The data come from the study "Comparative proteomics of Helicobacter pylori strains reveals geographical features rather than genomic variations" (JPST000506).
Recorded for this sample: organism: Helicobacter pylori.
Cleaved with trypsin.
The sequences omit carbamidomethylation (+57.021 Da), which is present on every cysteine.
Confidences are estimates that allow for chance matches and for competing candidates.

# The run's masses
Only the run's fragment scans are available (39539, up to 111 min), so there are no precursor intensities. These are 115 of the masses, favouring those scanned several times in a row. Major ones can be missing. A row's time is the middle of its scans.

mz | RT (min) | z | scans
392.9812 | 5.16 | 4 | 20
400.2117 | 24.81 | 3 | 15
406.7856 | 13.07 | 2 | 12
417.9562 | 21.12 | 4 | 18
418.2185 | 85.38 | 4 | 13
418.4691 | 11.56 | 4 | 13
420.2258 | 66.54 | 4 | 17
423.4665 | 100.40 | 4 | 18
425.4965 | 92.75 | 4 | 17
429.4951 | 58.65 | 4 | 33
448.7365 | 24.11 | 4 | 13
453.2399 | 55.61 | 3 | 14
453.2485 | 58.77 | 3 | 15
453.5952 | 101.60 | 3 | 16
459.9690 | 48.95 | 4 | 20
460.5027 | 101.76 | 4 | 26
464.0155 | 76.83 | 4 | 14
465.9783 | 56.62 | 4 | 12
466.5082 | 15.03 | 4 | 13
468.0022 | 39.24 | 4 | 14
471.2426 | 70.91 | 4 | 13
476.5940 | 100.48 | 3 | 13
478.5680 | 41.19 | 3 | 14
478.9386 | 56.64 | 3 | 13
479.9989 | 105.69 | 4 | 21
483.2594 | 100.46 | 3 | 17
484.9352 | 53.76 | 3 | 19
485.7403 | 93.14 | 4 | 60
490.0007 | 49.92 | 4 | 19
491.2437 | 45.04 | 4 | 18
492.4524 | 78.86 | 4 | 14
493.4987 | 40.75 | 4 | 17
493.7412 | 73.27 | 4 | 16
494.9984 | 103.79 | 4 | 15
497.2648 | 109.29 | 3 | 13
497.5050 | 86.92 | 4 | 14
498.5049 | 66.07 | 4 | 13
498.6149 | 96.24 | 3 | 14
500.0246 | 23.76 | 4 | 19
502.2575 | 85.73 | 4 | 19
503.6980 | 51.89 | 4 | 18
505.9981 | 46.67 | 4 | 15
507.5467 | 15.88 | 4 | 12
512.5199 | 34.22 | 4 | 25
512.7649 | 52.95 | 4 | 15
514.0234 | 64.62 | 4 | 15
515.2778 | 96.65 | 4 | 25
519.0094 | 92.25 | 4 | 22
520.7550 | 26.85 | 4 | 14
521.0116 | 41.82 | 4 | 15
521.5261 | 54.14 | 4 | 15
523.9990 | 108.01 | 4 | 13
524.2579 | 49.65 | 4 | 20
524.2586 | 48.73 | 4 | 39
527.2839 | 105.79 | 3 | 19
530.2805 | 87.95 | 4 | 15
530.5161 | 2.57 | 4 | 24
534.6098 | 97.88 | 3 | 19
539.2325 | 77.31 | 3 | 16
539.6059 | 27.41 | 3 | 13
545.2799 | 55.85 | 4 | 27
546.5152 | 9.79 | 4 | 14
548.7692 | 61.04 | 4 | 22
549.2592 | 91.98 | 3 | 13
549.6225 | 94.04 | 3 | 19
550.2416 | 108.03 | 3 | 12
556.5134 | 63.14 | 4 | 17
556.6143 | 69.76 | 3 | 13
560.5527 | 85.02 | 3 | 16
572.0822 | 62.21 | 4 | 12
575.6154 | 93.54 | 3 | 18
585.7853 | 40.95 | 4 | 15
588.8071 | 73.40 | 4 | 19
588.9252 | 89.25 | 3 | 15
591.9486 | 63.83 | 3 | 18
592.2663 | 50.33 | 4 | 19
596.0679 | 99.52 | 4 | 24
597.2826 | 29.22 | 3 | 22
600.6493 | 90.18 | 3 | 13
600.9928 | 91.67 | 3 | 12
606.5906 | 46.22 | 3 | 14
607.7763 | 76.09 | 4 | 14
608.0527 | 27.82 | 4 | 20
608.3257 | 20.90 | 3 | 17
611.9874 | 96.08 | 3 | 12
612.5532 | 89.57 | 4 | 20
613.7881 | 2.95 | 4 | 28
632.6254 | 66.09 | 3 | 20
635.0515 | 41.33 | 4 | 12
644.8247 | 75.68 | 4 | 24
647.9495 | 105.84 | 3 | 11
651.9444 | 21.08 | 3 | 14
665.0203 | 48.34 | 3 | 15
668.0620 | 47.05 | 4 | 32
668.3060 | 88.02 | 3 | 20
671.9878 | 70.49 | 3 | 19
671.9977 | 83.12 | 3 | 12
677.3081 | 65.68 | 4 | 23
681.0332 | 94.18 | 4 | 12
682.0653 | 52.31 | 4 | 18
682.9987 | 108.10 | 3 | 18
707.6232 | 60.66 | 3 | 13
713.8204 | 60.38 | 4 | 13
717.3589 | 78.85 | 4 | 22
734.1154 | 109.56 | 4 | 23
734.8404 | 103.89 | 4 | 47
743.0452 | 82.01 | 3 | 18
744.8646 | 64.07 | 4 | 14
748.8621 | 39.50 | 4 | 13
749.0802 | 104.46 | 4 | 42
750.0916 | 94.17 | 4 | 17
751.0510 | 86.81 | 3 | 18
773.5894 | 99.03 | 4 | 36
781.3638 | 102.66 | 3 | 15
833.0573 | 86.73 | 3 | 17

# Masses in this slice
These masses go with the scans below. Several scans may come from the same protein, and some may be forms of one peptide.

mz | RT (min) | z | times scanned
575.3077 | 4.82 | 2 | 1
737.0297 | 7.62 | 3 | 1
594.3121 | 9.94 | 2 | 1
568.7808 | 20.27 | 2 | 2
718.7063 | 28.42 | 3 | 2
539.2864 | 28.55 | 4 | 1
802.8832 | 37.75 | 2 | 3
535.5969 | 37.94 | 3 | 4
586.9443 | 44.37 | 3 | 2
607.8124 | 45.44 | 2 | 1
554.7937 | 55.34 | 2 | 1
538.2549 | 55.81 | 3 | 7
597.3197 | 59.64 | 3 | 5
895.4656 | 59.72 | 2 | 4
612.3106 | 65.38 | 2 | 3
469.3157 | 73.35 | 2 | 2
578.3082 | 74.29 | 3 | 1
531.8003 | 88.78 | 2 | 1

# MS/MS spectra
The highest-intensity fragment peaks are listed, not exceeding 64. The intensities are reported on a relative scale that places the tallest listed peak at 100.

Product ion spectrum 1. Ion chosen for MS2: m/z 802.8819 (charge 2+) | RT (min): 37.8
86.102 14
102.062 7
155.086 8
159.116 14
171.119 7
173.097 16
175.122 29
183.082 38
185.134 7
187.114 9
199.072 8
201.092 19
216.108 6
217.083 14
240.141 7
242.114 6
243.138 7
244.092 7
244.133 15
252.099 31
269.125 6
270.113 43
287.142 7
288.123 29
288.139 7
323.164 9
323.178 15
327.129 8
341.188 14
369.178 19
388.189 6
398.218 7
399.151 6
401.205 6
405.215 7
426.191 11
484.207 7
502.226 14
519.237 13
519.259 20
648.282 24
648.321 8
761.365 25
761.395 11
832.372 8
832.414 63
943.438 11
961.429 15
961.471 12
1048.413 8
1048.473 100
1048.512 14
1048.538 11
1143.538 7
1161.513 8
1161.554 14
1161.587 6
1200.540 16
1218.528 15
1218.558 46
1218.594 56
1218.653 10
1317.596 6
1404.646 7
Fragment assignments:
* 175.122 = y1
* 405.215 = y3
* 519.259 = y4
* 648.282 = y5
* 761.365 = y6
* 832.414 = y7
* 961.471 = y8
* 1048.473 = y9
* 1161.587 = y10
* 1218.594 = y11
* 1404.646 = y13
* 201.092 = b2
* 288.123 = b3
* 1200.540 = b12
* 287.142 = y2-NH3
* 388.189 = y3-NH3
* 502.226 = y4-NH3
* 943.438 = y8-H2O
* 1143.538 = y10-H2O
* 183.082 = b2-H2O
* 270.113 = b3-H2O
* 369.178 = b4-H2O
* 426.191 = b5-H2O
* 173.097 = a2
* 199.072 = internal SE-H2O
* 217.083 = internal SE
* 243.138 = internal IE
* 244.092 = internal EN
* 244.133 = internal SVG
* 401.205 = internal LSEA
Likeliest peptide: EASVGLSEAIENTER
Confidence in the match: 99%
From: a variant or close relative of Valine--tRNA ligase (valS, P56000)

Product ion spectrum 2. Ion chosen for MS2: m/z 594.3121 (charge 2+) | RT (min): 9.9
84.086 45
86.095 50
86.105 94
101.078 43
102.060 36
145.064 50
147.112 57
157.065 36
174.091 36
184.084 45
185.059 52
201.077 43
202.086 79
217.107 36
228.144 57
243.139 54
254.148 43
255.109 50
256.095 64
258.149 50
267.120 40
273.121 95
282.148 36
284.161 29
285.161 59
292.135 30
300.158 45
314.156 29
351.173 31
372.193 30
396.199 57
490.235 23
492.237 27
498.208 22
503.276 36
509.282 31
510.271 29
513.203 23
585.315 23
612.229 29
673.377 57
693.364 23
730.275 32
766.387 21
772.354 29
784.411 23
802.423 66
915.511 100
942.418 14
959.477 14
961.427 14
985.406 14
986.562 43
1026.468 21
Fragment assignments:
* 147.112 = y1
* 503.276 = y4
* 673.377 = y6
* 802.423 = y7
* 915.511 = y8
* 986.562 = y9
* 202.086 = b2
* 273.121 = b3
* 258.149 = y2-H2O
* 784.411 = y7-H2O
* 185.059 = b2-NH3
* 255.109 = b3-H2O
* 256.095 = b3-NH3
* 498.208 = b5-NH3
* 174.091 = a2
* 585.315 = prec-H2O^2+
* 282.148 = internal LEG-H2O
* 300.158 = internal LEG
* 86.095 = imm L/I
Likeliest peptide: NSALEGINLEK
Confidence in the match: 99%
From: Uncharacterized protein (HG562_03720, A0AAE7TSN6)

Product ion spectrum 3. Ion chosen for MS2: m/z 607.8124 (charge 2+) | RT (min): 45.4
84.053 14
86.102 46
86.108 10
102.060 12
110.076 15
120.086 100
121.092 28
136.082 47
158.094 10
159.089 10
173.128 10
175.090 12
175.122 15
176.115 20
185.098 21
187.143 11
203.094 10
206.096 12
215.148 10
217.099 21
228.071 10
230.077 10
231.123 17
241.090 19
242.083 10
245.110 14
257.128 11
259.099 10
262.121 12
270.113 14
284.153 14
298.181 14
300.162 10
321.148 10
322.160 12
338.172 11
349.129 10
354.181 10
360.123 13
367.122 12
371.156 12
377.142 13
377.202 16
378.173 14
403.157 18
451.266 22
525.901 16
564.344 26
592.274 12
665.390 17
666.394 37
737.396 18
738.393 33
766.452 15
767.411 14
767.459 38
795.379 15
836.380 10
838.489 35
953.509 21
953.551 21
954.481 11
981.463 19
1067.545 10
Fragment assignments:
* 175.122 = y1
* 338.172 = y2
* 451.266 = y3
* 564.344 = y4
* 665.390 = y5
* 766.452 = y6
* 262.121 = b2
* 377.142 = b3
* 158.094 = y1-NH3
* 321.148 = y2-NH3
* 360.123 = b3-NH3
* 666.394 = y5 iso1
* 767.459 = y6 iso1
Likeliest peptide: FNDATTLLYR selected as M+1
Confidence in the match: 90%
From: Valine--tRNA ligase (valS, P56000)

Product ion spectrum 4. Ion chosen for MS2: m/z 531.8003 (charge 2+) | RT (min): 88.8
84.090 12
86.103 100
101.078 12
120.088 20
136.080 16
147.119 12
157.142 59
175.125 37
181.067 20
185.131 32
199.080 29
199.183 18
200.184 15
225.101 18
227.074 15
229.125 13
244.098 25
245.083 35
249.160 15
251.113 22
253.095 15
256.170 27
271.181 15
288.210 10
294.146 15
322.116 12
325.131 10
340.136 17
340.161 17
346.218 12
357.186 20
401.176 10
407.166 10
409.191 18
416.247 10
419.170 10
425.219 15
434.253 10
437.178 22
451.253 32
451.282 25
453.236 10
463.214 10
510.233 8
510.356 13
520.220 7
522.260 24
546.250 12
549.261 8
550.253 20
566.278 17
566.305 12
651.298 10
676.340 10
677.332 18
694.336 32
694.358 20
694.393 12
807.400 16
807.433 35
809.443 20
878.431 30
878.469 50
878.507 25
Fragment assignments:
* 175.125 = y1
* 288.210 = y2
* 451.253 = y3
* 566.305 = y4
* 694.358 = y5
* 807.433 = y6
* 878.469 = y7
* 185.131 = b2
* 256.170 = b3
* 271.181 = y2-NH3
* 434.253 = y3-NH3
* 549.261 = y4-NH3
* 676.340 = y5-H2O
* 677.332 = y5-NH3
* 357.186 = internal LQD
* 407.166 = internal QDY
* 136.080 = imm Y
Likeliest peptide: AIALQDYLR
Confidence in the match: 98%
From: Ribonuclease 3 (rnc, A0A1Q2TS80)

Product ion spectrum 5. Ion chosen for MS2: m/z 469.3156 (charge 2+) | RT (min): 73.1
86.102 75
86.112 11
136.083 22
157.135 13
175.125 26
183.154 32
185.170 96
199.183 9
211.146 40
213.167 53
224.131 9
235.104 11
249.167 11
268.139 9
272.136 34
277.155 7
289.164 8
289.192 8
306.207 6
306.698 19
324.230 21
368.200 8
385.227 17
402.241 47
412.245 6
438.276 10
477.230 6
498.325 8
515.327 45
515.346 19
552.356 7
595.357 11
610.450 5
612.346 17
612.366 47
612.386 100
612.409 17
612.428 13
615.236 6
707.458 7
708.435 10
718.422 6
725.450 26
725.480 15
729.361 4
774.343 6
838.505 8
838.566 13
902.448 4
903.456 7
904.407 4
Fragment assignments:
* 175.125 = y1
* 289.164 = y2
* 402.241 = y3
* 515.327 = y4
* 612.386 = y5
* 306.698 = y5^2+
* 725.480 = y6
* 838.566 = y7
* 213.167 = b2
* 272.136 = y2-NH3
* 385.227 = y3-NH3
* 498.325 = y4-NH3
* 595.357 = y5-NH3
* 708.435 = y6-NH3
* 185.170 = a2
* 183.154 = internal LP-CO
* 211.146 = internal LP
* 324.230 = internal ILP
* 438.276 = internal PLIN
Likeliest peptide: VILPLINR
Confidence in the match: 99%
From: a variant or close relative of Valine--tRNA ligase (valS, P56000)

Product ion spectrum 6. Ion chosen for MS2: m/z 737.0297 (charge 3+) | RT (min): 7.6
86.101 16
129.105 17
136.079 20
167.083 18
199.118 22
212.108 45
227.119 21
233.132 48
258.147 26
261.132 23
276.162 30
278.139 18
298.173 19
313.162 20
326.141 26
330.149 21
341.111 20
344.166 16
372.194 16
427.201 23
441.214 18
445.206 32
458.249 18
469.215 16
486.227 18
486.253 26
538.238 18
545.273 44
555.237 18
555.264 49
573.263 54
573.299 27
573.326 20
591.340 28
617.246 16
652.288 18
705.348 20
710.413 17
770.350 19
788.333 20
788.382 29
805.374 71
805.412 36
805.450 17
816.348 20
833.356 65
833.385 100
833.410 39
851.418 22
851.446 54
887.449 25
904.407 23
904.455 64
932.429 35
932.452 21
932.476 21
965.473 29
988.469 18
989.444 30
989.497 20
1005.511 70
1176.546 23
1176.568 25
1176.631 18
Fragment assignments:
* 276.162 = y2
* 591.340 = y5
* 851.446 = y7
* 965.473 = y8
* 1176.568 = y10
* 372.194 = b3
* 486.253 = b4
* 573.263 = b5
* 833.385 = b7
* 932.452 = b8
* 258.147 = y2-H2O
* 573.326 = y5-H2O
* 833.410 = y7-H2O
* 227.119 = b2-NH3
* 469.215 = b4-NH3
* 555.264 = b5-H2O
* 278.139 = b5-H2O^2+
* 652.288 = b6-H2O
* 816.348 = b7-NH3
* 851.418 = b15-H2O^2+
* 458.249 = a4
* 545.273 = a5
* 904.455 = a8
* 298.173 = internal VTP
* 326.141 = internal PNN
* 705.348 = internal PYTTLE
Likeliest peptide: RSQNSPYVTPNNPYTTLEK
Confidence in the match: 99%
From: Ribonuclease 3 (rnc, A0A1Q2TS80)

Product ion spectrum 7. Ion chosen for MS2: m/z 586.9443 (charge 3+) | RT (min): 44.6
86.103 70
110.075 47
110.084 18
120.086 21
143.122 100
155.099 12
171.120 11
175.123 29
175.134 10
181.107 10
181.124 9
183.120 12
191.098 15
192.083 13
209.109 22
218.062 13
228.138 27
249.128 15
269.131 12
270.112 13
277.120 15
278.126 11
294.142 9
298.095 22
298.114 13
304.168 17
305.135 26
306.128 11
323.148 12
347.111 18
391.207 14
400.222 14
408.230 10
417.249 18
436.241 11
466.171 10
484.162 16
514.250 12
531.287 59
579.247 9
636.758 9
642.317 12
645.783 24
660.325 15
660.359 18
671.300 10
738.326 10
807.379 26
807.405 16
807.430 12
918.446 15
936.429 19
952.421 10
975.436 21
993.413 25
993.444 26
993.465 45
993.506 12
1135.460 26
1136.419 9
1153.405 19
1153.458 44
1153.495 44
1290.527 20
Fragment assignments:
* 175.123 = y1
* 304.168 = y2
* 417.249 = y3
* 531.287 = y4
* 660.325 = y5
* 807.405 = y6
* 936.429 = y7
* 993.465 = y8
* 1153.495 = y9
* 1290.527 = y10
* 645.783 = y10^2+
* 738.326 = y12^2+
* 952.421 = b9
* 400.222 = y3-NH3
* 514.250 = y4-NH3
* 642.317 = y5-H2O
* 918.446 = y7-H2O
* 975.436 = y8-H2O
* 1135.460 = y9-H2O
* 636.758 = y10-H2O^2+
* 143.122 = a2
* 218.062 = internal CG
* 228.138 = internal LN
* 249.128 = internal EF-CO
* 277.120 = internal EF
* 298.095 = internal HC
* 323.148 = internal NAH
* 484.162 = internal HCGE
Likeliest peptide: GILNAHCGEFENLER
Confidence in the match: 99%
From: Valine--tRNA ligase (valS, P56000)

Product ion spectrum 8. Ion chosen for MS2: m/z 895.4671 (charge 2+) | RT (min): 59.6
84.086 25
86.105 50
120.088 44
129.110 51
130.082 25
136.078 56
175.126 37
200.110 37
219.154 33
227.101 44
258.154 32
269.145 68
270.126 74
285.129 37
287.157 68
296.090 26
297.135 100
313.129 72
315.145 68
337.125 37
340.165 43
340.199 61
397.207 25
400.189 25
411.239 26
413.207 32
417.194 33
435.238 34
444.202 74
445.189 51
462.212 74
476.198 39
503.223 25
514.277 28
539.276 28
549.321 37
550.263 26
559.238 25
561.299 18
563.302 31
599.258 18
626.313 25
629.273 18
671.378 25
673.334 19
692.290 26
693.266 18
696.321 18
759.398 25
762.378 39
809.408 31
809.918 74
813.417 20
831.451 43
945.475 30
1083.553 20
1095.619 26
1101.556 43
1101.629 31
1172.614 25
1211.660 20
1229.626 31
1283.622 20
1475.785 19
Fragment assignments:
* 563.302 = y5
* 762.378 = y7
* 1101.556 = y10
* 1229.626 = y11
* 1475.785 = y13
* 831.451 = y14^2+
* 315.145 = b2
* 462.212 = b3
* 561.299 = b4
* 130.082 = y1-NH3
* 258.154 = y2-H2O
* 673.334 = y6-H2O
* 1083.553 = y10-H2O
* 1211.660 = y11-H2O
* 297.135 = b2-H2O
* 444.202 = b3-H2O
* 445.189 = b3-NH3
* 671.378 = b5-H2O
* 813.417 = b14-H2O^2+
* 287.157 = a2
* 417.194 = internal SSIE
* 539.276 = internal PEIAQ
* 626.313 = internal PEIAQS
Likeliest peptide: QWFVKPEIAQSSIEK
Confidence in the match: 99%
From: Valine--tRNA ligase (valS, P56000)

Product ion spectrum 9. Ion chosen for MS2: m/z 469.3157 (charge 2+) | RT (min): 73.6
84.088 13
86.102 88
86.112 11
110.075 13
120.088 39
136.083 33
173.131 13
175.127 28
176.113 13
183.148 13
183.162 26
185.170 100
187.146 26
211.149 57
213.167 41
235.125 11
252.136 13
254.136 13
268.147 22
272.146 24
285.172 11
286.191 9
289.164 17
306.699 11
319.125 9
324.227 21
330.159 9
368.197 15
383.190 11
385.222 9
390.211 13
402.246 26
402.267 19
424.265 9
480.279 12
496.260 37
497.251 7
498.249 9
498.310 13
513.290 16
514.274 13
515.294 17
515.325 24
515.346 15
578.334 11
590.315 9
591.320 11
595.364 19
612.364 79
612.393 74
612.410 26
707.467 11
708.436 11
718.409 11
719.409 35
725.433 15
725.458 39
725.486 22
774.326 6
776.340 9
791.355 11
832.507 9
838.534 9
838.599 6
The same precursor as scan 5. The peaks in common include that scan's b2, y2, y3, y4, y5 and y5^2+.
Fragment assignments:
* 289.164 = y2
* 402.246 = y3
* 515.325 = y4
* 612.393 = y5
* 306.699 = y5^2+
* 725.458 = y6
* 838.534 = y7
* 213.167 = b2
* 385.222 = y3-NH3
* 498.310 = y4-NH3
* 595.364 = y5-NH3
* 708.436 = y6-NH3
* 185.170 = a2
* 324.227 = internal ILP
Likeliest peptide: VILPLINR
Confidence in the match: 99%
From: a variant or close relative of Valine--tRNA ligase (valS, P56000)

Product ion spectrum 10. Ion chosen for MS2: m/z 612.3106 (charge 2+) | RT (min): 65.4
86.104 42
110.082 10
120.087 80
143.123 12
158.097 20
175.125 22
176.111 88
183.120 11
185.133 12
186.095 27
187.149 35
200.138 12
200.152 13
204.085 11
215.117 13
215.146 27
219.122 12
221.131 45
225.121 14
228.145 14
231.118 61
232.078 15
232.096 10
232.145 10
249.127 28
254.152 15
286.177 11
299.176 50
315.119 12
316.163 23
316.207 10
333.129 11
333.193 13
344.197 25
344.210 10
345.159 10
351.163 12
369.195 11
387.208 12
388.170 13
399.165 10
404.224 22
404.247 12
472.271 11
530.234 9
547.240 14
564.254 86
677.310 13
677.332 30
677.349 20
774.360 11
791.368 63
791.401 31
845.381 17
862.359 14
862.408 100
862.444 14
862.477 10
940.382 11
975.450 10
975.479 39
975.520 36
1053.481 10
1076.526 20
Fragment assignments:
* 175.125 = y1
* 232.145 = y2
* 333.193 = y3
* 404.224 = y4
* 564.254 = y5
* 677.332 = y6
* 791.368 = y7
* 862.408 = y8
* 975.520 = y9
* 1076.526 = y10
* 249.127 = b2
* 158.097 = y1-NH3
* 215.117 = y2-NH3
* 316.163 = y3-NH3
* 387.208 = y4-NH3
* 547.240 = y5-NH3
* 774.360 = y7-NH3
* 845.381 = y8-NH3
* 231.118 = b2-H2O
* 344.197 = b3-H2O
* 975.450 = b9-NH3
* 221.131 = a2
* 232.078 = internal CA
* 286.177 = internal TLA
* 299.176 = internal LAN
* 345.159 = internal LCA
Likeliest peptide: FTLANLCATGR
Confidence in the match: 99%
From: Valine--tRNA ligase (valS, P56000)

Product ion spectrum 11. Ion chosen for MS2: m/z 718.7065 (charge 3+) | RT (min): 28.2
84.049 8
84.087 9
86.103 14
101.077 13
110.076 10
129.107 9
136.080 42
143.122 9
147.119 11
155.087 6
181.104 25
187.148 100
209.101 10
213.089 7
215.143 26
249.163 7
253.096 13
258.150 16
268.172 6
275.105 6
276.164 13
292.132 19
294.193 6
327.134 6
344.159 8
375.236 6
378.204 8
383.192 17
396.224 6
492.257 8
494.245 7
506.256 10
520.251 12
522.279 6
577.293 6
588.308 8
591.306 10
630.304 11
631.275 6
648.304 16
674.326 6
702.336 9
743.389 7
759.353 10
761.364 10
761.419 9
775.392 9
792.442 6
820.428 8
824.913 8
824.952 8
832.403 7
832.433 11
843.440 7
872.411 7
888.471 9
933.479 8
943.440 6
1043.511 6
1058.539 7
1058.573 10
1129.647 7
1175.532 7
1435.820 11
Fragment assignments:
* 147.119 = y1
* 276.164 = y2
* 375.236 = y3
* 1058.573 = y10
* 1129.647 = y11
* 824.952 = y16^2+
* 215.143 = b2
* 378.204 = b3
* 506.256 = b4
* 888.471 = b8
* 577.293 = b11^2+
* 129.107 = y1-H2O
* 258.150 = y2-H2O
* 775.392 = b15-NH3^2+
* 832.403 = b16-NH3^2+
* 187.148 = a2
* 268.172 = internal PGL
* 344.159 = internal TQN
* 591.306 = internal PGLDHA
* 84.049 = imm E-H2O
* 110.076 = imm H
* 136.080 = imm Y
Likeliest peptide: TLYQPGLDHAGIATQNVVEK
Confidence in the match: 90%
From: Valine--tRNA ligase (valS, P56000)

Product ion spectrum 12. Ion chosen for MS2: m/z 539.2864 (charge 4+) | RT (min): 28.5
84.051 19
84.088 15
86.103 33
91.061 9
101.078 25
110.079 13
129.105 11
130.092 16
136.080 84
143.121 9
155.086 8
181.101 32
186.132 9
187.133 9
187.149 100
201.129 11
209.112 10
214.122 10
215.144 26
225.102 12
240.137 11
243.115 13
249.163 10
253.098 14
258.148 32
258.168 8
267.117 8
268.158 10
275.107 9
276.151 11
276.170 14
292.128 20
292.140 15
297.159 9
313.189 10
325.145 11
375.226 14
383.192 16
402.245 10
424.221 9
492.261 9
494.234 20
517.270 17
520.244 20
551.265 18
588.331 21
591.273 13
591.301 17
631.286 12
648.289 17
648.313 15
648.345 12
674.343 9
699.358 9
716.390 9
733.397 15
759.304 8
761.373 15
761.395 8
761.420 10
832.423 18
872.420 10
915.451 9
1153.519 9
Fragment assignments:
* 276.151 = y2
* 375.226 = y3
* 588.331 = y5
* 716.390 = y6
* 215.144 = b2
* 1153.519 = b11
* 129.105 = y1-H2O
* 258.148 = y2-H2O
* 699.358 = y6-NH3
* 492.261 = y9-H2O^2+
* 832.423 = b16-NH3^2+
* 187.149 = a2
* 313.189 = internal NVV
* 383.192 = internal PGLD
* 520.244 = internal PGLDH
Likeliest peptide: TLYQPGLDHAGIATQNVVEK
Confidence in the match: 90%
From: Valine--tRNA ligase (valS, P56000)

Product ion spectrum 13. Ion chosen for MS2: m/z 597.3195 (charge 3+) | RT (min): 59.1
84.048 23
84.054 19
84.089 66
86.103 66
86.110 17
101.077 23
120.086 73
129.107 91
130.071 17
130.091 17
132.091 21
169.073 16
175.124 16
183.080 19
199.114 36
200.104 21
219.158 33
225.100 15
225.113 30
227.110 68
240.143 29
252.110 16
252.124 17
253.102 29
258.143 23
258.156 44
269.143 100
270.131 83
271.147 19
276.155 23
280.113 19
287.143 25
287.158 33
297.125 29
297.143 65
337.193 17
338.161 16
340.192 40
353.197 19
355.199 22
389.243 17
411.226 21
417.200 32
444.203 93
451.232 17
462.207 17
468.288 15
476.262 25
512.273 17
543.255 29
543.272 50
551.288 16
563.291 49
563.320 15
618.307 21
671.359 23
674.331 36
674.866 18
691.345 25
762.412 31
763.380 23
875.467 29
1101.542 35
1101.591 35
Fragment assignments:
* 276.155 = y2
* 389.243 = y3
* 476.262 = y4
* 563.291 = y5
* 691.345 = y6
* 762.412 = y7
* 875.467 = y8
* 1101.591 = y10
* 551.288 = y10^2+
* 462.207 = b3
* 130.091 = y1-NH3
* 258.143 = y2-H2O
* 130.071 = y2-NH3^2+
* 674.331 = y6-NH3
* 297.143 = b2-H2O
* 444.203 = b3-H2O
* 543.272 = b4-H2O
* 671.359 = b5-H2O
* 287.143 = a2
* 355.199 = internal KPE
Likeliest peptide: QWFVKPEIAQSSIEK
Confidence in the match: 99%
From: Valine--tRNA ligase (valS, P56000)

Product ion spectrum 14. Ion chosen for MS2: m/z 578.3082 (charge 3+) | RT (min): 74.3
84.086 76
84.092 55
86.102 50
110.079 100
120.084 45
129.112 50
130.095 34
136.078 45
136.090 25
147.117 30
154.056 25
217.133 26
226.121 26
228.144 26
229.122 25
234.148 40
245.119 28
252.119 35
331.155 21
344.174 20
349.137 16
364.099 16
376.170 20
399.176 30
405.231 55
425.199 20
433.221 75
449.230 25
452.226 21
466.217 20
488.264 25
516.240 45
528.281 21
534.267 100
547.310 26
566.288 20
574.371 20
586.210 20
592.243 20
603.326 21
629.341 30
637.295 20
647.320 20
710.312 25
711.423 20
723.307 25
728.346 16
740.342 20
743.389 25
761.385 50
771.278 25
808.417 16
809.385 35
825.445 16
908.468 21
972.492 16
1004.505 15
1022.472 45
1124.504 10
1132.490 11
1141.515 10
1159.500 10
Fragment assignments: no assignments
Likeliest peptide: none found

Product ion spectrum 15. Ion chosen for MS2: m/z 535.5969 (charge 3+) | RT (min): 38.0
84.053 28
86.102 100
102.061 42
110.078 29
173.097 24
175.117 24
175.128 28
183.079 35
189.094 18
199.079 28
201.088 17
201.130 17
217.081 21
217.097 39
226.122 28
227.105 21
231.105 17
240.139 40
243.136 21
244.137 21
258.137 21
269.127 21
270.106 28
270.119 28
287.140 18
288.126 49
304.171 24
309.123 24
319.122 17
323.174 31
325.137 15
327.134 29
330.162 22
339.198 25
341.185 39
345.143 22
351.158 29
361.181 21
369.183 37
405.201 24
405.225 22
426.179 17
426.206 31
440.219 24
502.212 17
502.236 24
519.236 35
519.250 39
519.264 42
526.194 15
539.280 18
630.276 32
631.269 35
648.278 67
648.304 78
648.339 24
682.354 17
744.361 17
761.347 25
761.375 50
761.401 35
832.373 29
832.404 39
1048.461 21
Same neutral mass as scan 1, at another charge and at about the same time. The peaks in common include scan 1's b2, b3, y1, y4, y6, y7 and y9.
Fragment assignments:
* 175.117 = y1
* 304.171 = y2
* 405.201 = y3
* 519.250 = y4
* 648.304 = y5
* 761.375 = y6
* 832.404 = y7
* 1048.461 = y9
* 201.088 = b2
* 288.126 = b3
* 287.140 = y2-NH3
* 502.236 = y4-NH3
* 630.276 = y5-H2O
* 631.269 = y5-NH3
* 744.361 = y6-NH3
* 183.079 = b2-H2O
* 270.106 = b3-H2O
* 369.183 = b4-H2O
* 426.206 = b5-H2O
* 539.280 = b6-H2O
* 173.097 = a2
* 327.134 = internal ENT-H2O
* 330.162 = internal LSE
* 345.143 = internal ENT
Likeliest peptide: EASVGLSEAIENTER
Confidence in the match: 99%
From: a variant or close relative of Valine--tRNA ligase (valS, P56000)

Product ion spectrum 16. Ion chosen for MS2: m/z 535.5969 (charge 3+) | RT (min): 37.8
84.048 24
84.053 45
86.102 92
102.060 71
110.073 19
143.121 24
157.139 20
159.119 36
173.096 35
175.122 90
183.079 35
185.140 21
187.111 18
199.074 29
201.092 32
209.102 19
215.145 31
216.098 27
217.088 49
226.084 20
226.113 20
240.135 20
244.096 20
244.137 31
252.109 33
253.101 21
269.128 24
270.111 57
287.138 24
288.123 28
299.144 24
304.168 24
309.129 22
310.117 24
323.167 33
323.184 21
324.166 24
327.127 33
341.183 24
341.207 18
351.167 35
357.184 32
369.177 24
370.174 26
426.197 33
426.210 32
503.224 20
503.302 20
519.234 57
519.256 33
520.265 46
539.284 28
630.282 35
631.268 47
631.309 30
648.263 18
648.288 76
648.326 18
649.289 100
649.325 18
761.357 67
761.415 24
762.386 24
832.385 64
Same precursor as scan 15 and at about the same time. Shared peaks include scan 15's b2, b3, y1, y2, y4 and y5.
Fragment assignments:
* 175.122 = y1
* 304.168 = y2
* 519.256 = y4
* 648.288 = y5
* 761.357 = y6
* 832.385 = y7
* 201.092 = b2
* 288.123 = b3
* 287.138 = y2-NH3
* 630.282 = y5-H2O
* 631.268 = y5-NH3
* 183.079 = b2-H2O
* 270.111 = b3-H2O
* 369.177 = b4-H2O
* 426.197 = b5-H2O
* 539.284 = b6-H2O
* 102.060 = a1
* 173.096 = a2
* 357.184 = internal IEN
* 84.048 = imm E-H2O
Likeliest peptide: EASVGLSEAIENTER
Confidence in the match: 99%
From: a variant or close relative of Valine--tRNA ligase (valS, P56000)

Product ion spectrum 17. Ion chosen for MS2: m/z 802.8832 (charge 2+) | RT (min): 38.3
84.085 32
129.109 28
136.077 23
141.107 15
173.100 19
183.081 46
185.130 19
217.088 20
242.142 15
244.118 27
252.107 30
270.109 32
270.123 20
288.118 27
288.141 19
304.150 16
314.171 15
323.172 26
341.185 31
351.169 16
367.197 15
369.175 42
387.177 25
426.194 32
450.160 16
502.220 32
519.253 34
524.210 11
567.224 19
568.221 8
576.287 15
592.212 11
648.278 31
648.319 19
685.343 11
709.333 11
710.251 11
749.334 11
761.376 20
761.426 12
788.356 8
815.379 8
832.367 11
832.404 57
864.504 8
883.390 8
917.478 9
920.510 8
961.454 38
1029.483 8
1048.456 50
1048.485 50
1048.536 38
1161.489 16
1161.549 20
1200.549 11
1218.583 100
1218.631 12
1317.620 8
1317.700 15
Same precursor as scan 1. Recurring here: that scan's b12, y4, y5, y6, y7, y8, y9 and y11.
Fragment assignments:
* 304.150 = y2
* 519.253 = y4
* 648.278 = y5
* 761.376 = y6
* 832.404 = y7
* 961.454 = y8
* 1048.485 = y9
* 1161.549 = y10
* 1218.583 = y11
* 1317.700 = y12
* 288.118 = b3
* 387.177 = b4
* 1200.549 = b12
* 502.220 = y4-NH3
* 815.379 = y7-NH3
* 183.081 = b2-H2O
* 270.109 = b3-H2O
* 369.175 = b4-H2O
* 426.194 = b5-H2O
* 185.130 = internal AI
* 314.171 = internal EAI
* 129.109 = imm R
Likeliest peptide: EASVGLSEAIENTER
Confidence in the match: 99%
From: a variant or close relative of Valine--tRNA ligase (valS, P56000)

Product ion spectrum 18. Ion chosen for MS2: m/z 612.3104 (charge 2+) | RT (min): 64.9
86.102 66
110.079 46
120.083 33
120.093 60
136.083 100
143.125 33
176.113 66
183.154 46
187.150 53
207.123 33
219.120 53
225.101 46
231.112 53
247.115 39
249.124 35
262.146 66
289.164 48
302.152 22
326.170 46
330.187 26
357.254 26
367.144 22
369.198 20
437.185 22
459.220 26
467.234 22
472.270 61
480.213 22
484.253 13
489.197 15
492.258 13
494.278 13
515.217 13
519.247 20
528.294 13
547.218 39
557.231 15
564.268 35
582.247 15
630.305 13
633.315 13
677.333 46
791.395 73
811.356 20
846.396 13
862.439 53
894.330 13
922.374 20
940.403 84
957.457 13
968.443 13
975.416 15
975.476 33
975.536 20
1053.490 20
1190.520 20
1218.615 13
The same precursor as scan 10. Shared peaks include that scan's b2, y5 and y6.
Fragment assignments:
* 564.268 = y5
* 677.333 = y6
* 791.395 = y7
* 862.439 = y8
* 975.476 = y9
* 249.124 = b2
* 547.218 = y5-NH3
* 957.457 = y9-H2O
* 231.112 = b2-H2O
* 120.083 = imm F
Likeliest peptide: FTLANLCATGR
Confidence in the match: 99%
From: Valine--tRNA ligase (valS, P56000)

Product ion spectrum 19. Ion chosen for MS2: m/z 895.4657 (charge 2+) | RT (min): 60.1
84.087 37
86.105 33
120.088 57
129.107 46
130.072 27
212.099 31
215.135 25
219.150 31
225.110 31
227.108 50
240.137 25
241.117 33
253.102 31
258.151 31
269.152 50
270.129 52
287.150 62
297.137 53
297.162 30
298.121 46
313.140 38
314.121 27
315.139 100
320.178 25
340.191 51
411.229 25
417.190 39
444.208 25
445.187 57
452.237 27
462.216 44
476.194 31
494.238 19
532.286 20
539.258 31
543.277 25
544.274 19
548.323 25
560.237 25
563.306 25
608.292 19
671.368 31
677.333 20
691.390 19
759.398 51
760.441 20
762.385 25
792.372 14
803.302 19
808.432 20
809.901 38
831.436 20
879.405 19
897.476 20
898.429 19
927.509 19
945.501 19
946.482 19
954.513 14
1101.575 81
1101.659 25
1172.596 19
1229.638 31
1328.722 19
The same precursor as scan 8. Shared peaks include that scan's b2, b3, y5, y7, y10, y11 and y14^2+.
Fragment assignments:
* 563.306 = y5
* 762.385 = y7
* 1101.575 = y10
* 1229.638 = y11
* 1328.722 = y12
* 831.436 = y14^2+
* 315.139 = b2
* 462.216 = b3
* 258.151 = y2-H2O
* 494.238 = y9-NH3^2+
* 297.137 = b2-H2O
* 298.121 = b2-NH3
* 444.208 = b3-H2O
* 445.187 = b3-NH3
* 543.277 = b4-H2O
* 544.274 = b4-NH3
* 671.368 = b5-H2O
* 897.476 = b7-H2O
* 898.429 = b7-NH3
* 287.150 = a2
* 417.190 = internal SSIE
Likeliest peptide: QWFVKPEIAQSSIEK
Confidence in the match: 99%
From: Valine--tRNA ligase (valS, P56000)

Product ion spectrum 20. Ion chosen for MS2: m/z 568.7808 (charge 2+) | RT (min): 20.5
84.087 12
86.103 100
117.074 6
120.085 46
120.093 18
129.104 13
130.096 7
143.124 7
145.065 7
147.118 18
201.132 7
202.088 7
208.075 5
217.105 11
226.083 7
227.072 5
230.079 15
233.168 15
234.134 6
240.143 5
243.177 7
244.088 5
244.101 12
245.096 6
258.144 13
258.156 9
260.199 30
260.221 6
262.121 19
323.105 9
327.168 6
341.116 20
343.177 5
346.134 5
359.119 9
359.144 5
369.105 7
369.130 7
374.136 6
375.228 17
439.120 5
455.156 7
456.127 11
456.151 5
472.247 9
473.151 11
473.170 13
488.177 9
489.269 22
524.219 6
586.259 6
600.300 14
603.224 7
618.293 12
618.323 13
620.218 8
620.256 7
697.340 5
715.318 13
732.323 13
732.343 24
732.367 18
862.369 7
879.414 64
Fragment assignments:
* 147.118 = y1
* 260.199 = y2
* 375.228 = y3
* 489.269 = y4
* 618.323 = y5
* 732.343 = y6
* 879.414 = y7
* 145.065 = b2
* 258.144 = b3
* 129.104 = y1-H2O
* 243.177 = y2-NH3
* 472.247 = y4-NH3
* 600.300 = y5-H2O
* 715.318 = y6-NH3
* 862.369 = y7-NH3
* 240.143 = b3-H2O
* 341.116 = internal END-H2O
* 359.119 = internal END
* 473.170 = internal NEND
Likeliest peptide: SGLFNENDLK
Confidence in the match: 99%
From: a variant or close relative of Valine--tRNA ligase (valS, P56000)

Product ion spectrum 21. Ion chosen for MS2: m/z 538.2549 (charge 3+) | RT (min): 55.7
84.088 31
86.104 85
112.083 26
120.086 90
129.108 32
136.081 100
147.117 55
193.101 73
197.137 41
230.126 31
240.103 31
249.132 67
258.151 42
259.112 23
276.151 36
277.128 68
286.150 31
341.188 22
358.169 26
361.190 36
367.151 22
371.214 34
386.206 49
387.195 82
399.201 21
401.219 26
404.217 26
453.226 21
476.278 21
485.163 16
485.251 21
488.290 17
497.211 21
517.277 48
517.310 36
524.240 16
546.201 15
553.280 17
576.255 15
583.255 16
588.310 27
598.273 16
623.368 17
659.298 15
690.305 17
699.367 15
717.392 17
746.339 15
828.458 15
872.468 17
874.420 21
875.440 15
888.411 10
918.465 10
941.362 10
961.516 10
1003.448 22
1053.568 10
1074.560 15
Fragment assignments:
* 147.117 = y1
* 276.151 = y2
* 404.217 = y3
* 517.310 = y4
* 717.392 = y6
* 888.411 = y8
* 1003.448 = y9
* 497.211 = b4
* 258.151 = y2-H2O
* 386.206 = y3-H2O
* 387.195 = y3-NH3
* 286.150 = y5-NH3^2+
* 699.367 = y6-H2O
* 193.101 = a2
* 358.169 = internal EID
* 553.280 = internal YFEI
Likeliest peptide: GYFEIDGNEAIQEK
Confidence in the match: 99%
From: Valine--tRNA ligase (valS, P56000)

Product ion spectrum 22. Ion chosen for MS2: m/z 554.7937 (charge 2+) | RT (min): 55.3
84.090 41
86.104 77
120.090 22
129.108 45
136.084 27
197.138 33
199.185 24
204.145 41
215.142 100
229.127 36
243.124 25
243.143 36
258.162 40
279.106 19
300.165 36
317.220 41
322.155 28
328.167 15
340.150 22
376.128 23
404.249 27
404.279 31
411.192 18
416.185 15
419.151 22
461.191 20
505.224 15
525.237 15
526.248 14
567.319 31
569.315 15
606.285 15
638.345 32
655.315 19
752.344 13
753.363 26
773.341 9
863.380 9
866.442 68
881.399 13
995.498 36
Fragment assignments:
* 317.220 = y3
* 404.249 = y4
* 567.319 = y5
* 638.345 = y6
* 753.363 = y7
* 866.442 = y8
* 995.498 = y9
* 243.143 = b2
* 215.142 = a2
Likeliest peptide: LELDAYSLGK
Confidence in the match: 99%
From: Lipoprotein (C2R72_03440, A0A293SZ86)

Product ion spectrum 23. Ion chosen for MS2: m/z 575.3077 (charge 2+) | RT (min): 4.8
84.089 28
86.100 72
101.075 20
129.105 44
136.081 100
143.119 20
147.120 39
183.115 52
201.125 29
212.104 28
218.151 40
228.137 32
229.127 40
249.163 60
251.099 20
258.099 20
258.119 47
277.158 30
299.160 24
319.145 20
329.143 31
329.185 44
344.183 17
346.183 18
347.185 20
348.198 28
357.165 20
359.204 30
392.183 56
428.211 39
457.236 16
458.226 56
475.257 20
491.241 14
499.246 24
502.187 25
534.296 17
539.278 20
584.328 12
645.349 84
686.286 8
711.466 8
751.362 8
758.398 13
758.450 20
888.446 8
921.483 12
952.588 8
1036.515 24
Fragment assignments:
* 218.151 = y2
* 347.185 = y3
* 475.257 = y4
* 645.349 = y6
* 758.450 = y7
* 921.483 = y8
* 1036.515 = y9
* 229.127 = b2
* 392.183 = b3
* 129.105 = y1-H2O
* 329.185 = y3-H2O
* 457.236 = y4-H2O
* 458.226 = y4-NH3
* 201.125 = a2
* 329.143 = internal QEA
* 348.198 = internal YLA
* 428.211 = internal AVQE
Likeliest peptide: LDYLAVQEAK
Confidence in the match: 99%
From: Lipoprotein (C2R72_03440, A0A293SZ86)

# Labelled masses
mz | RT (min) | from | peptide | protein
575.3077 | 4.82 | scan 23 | LDYLAVQEAK | Lipoprotein (A0A293SZ86)
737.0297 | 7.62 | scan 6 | RSQNSPYVTPNNPYTTLEK | rnc
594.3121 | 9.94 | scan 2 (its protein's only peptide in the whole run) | NSALEGINLEK | Uncharacterized protein (A0AAE7TSN6) (rests on one peptide)
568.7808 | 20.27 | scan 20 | SGLFNENDLK | a variant or close relative of valS
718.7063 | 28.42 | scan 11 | TLYQPGLDHAGIATQNVVEK | valS
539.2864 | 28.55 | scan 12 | TLYQPGLDHAGIATQNVVEK | valS
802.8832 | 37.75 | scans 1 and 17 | EASVGLSEAIENTER | a variant or close relative of valS
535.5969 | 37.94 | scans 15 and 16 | EASVGLSEAIENTER | a variant or close relative of valS
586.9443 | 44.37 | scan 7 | GILNAHCGEFENLER | valS
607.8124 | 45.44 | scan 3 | FNDATTLLYR selected as M+1 | valS
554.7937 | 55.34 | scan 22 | LELDAYSLGK | Lipoprotein (A0A293SZ86)
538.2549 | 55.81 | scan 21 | GYFEIDGNEAIQEK | valS
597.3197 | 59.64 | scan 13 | QWFVKPEIAQSSIEK | valS
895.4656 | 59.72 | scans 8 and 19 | QWFVKPEIAQSSIEK | valS
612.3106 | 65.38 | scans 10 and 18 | FTLANLCATGR | valS
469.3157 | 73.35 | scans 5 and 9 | VILPLINR | a variant or close relative of valS
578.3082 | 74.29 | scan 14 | no label | -
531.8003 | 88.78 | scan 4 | AIALQDYLR | rnc

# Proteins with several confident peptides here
- Scans 1, 3, 5, 7, 8, 9, 10, 11, 12, 13, 15, 16, 17, 18, 19, 20 and 21: 9 peptides of Valine--tRNA ligase (valS, P56000) or of its close relatives.
- Scans 4 and 6: 2 peptides of Ribonuclease 3 (rnc, A0A1Q2TS80). These scans cover residues 6-24 and 101-109 of its 240 residues.
- Scans 22 and 23: 2 peptides of Lipoprotein (C2R72_03440, A0A293SZ86). These scans cover residues 138-157 of its 171 residues.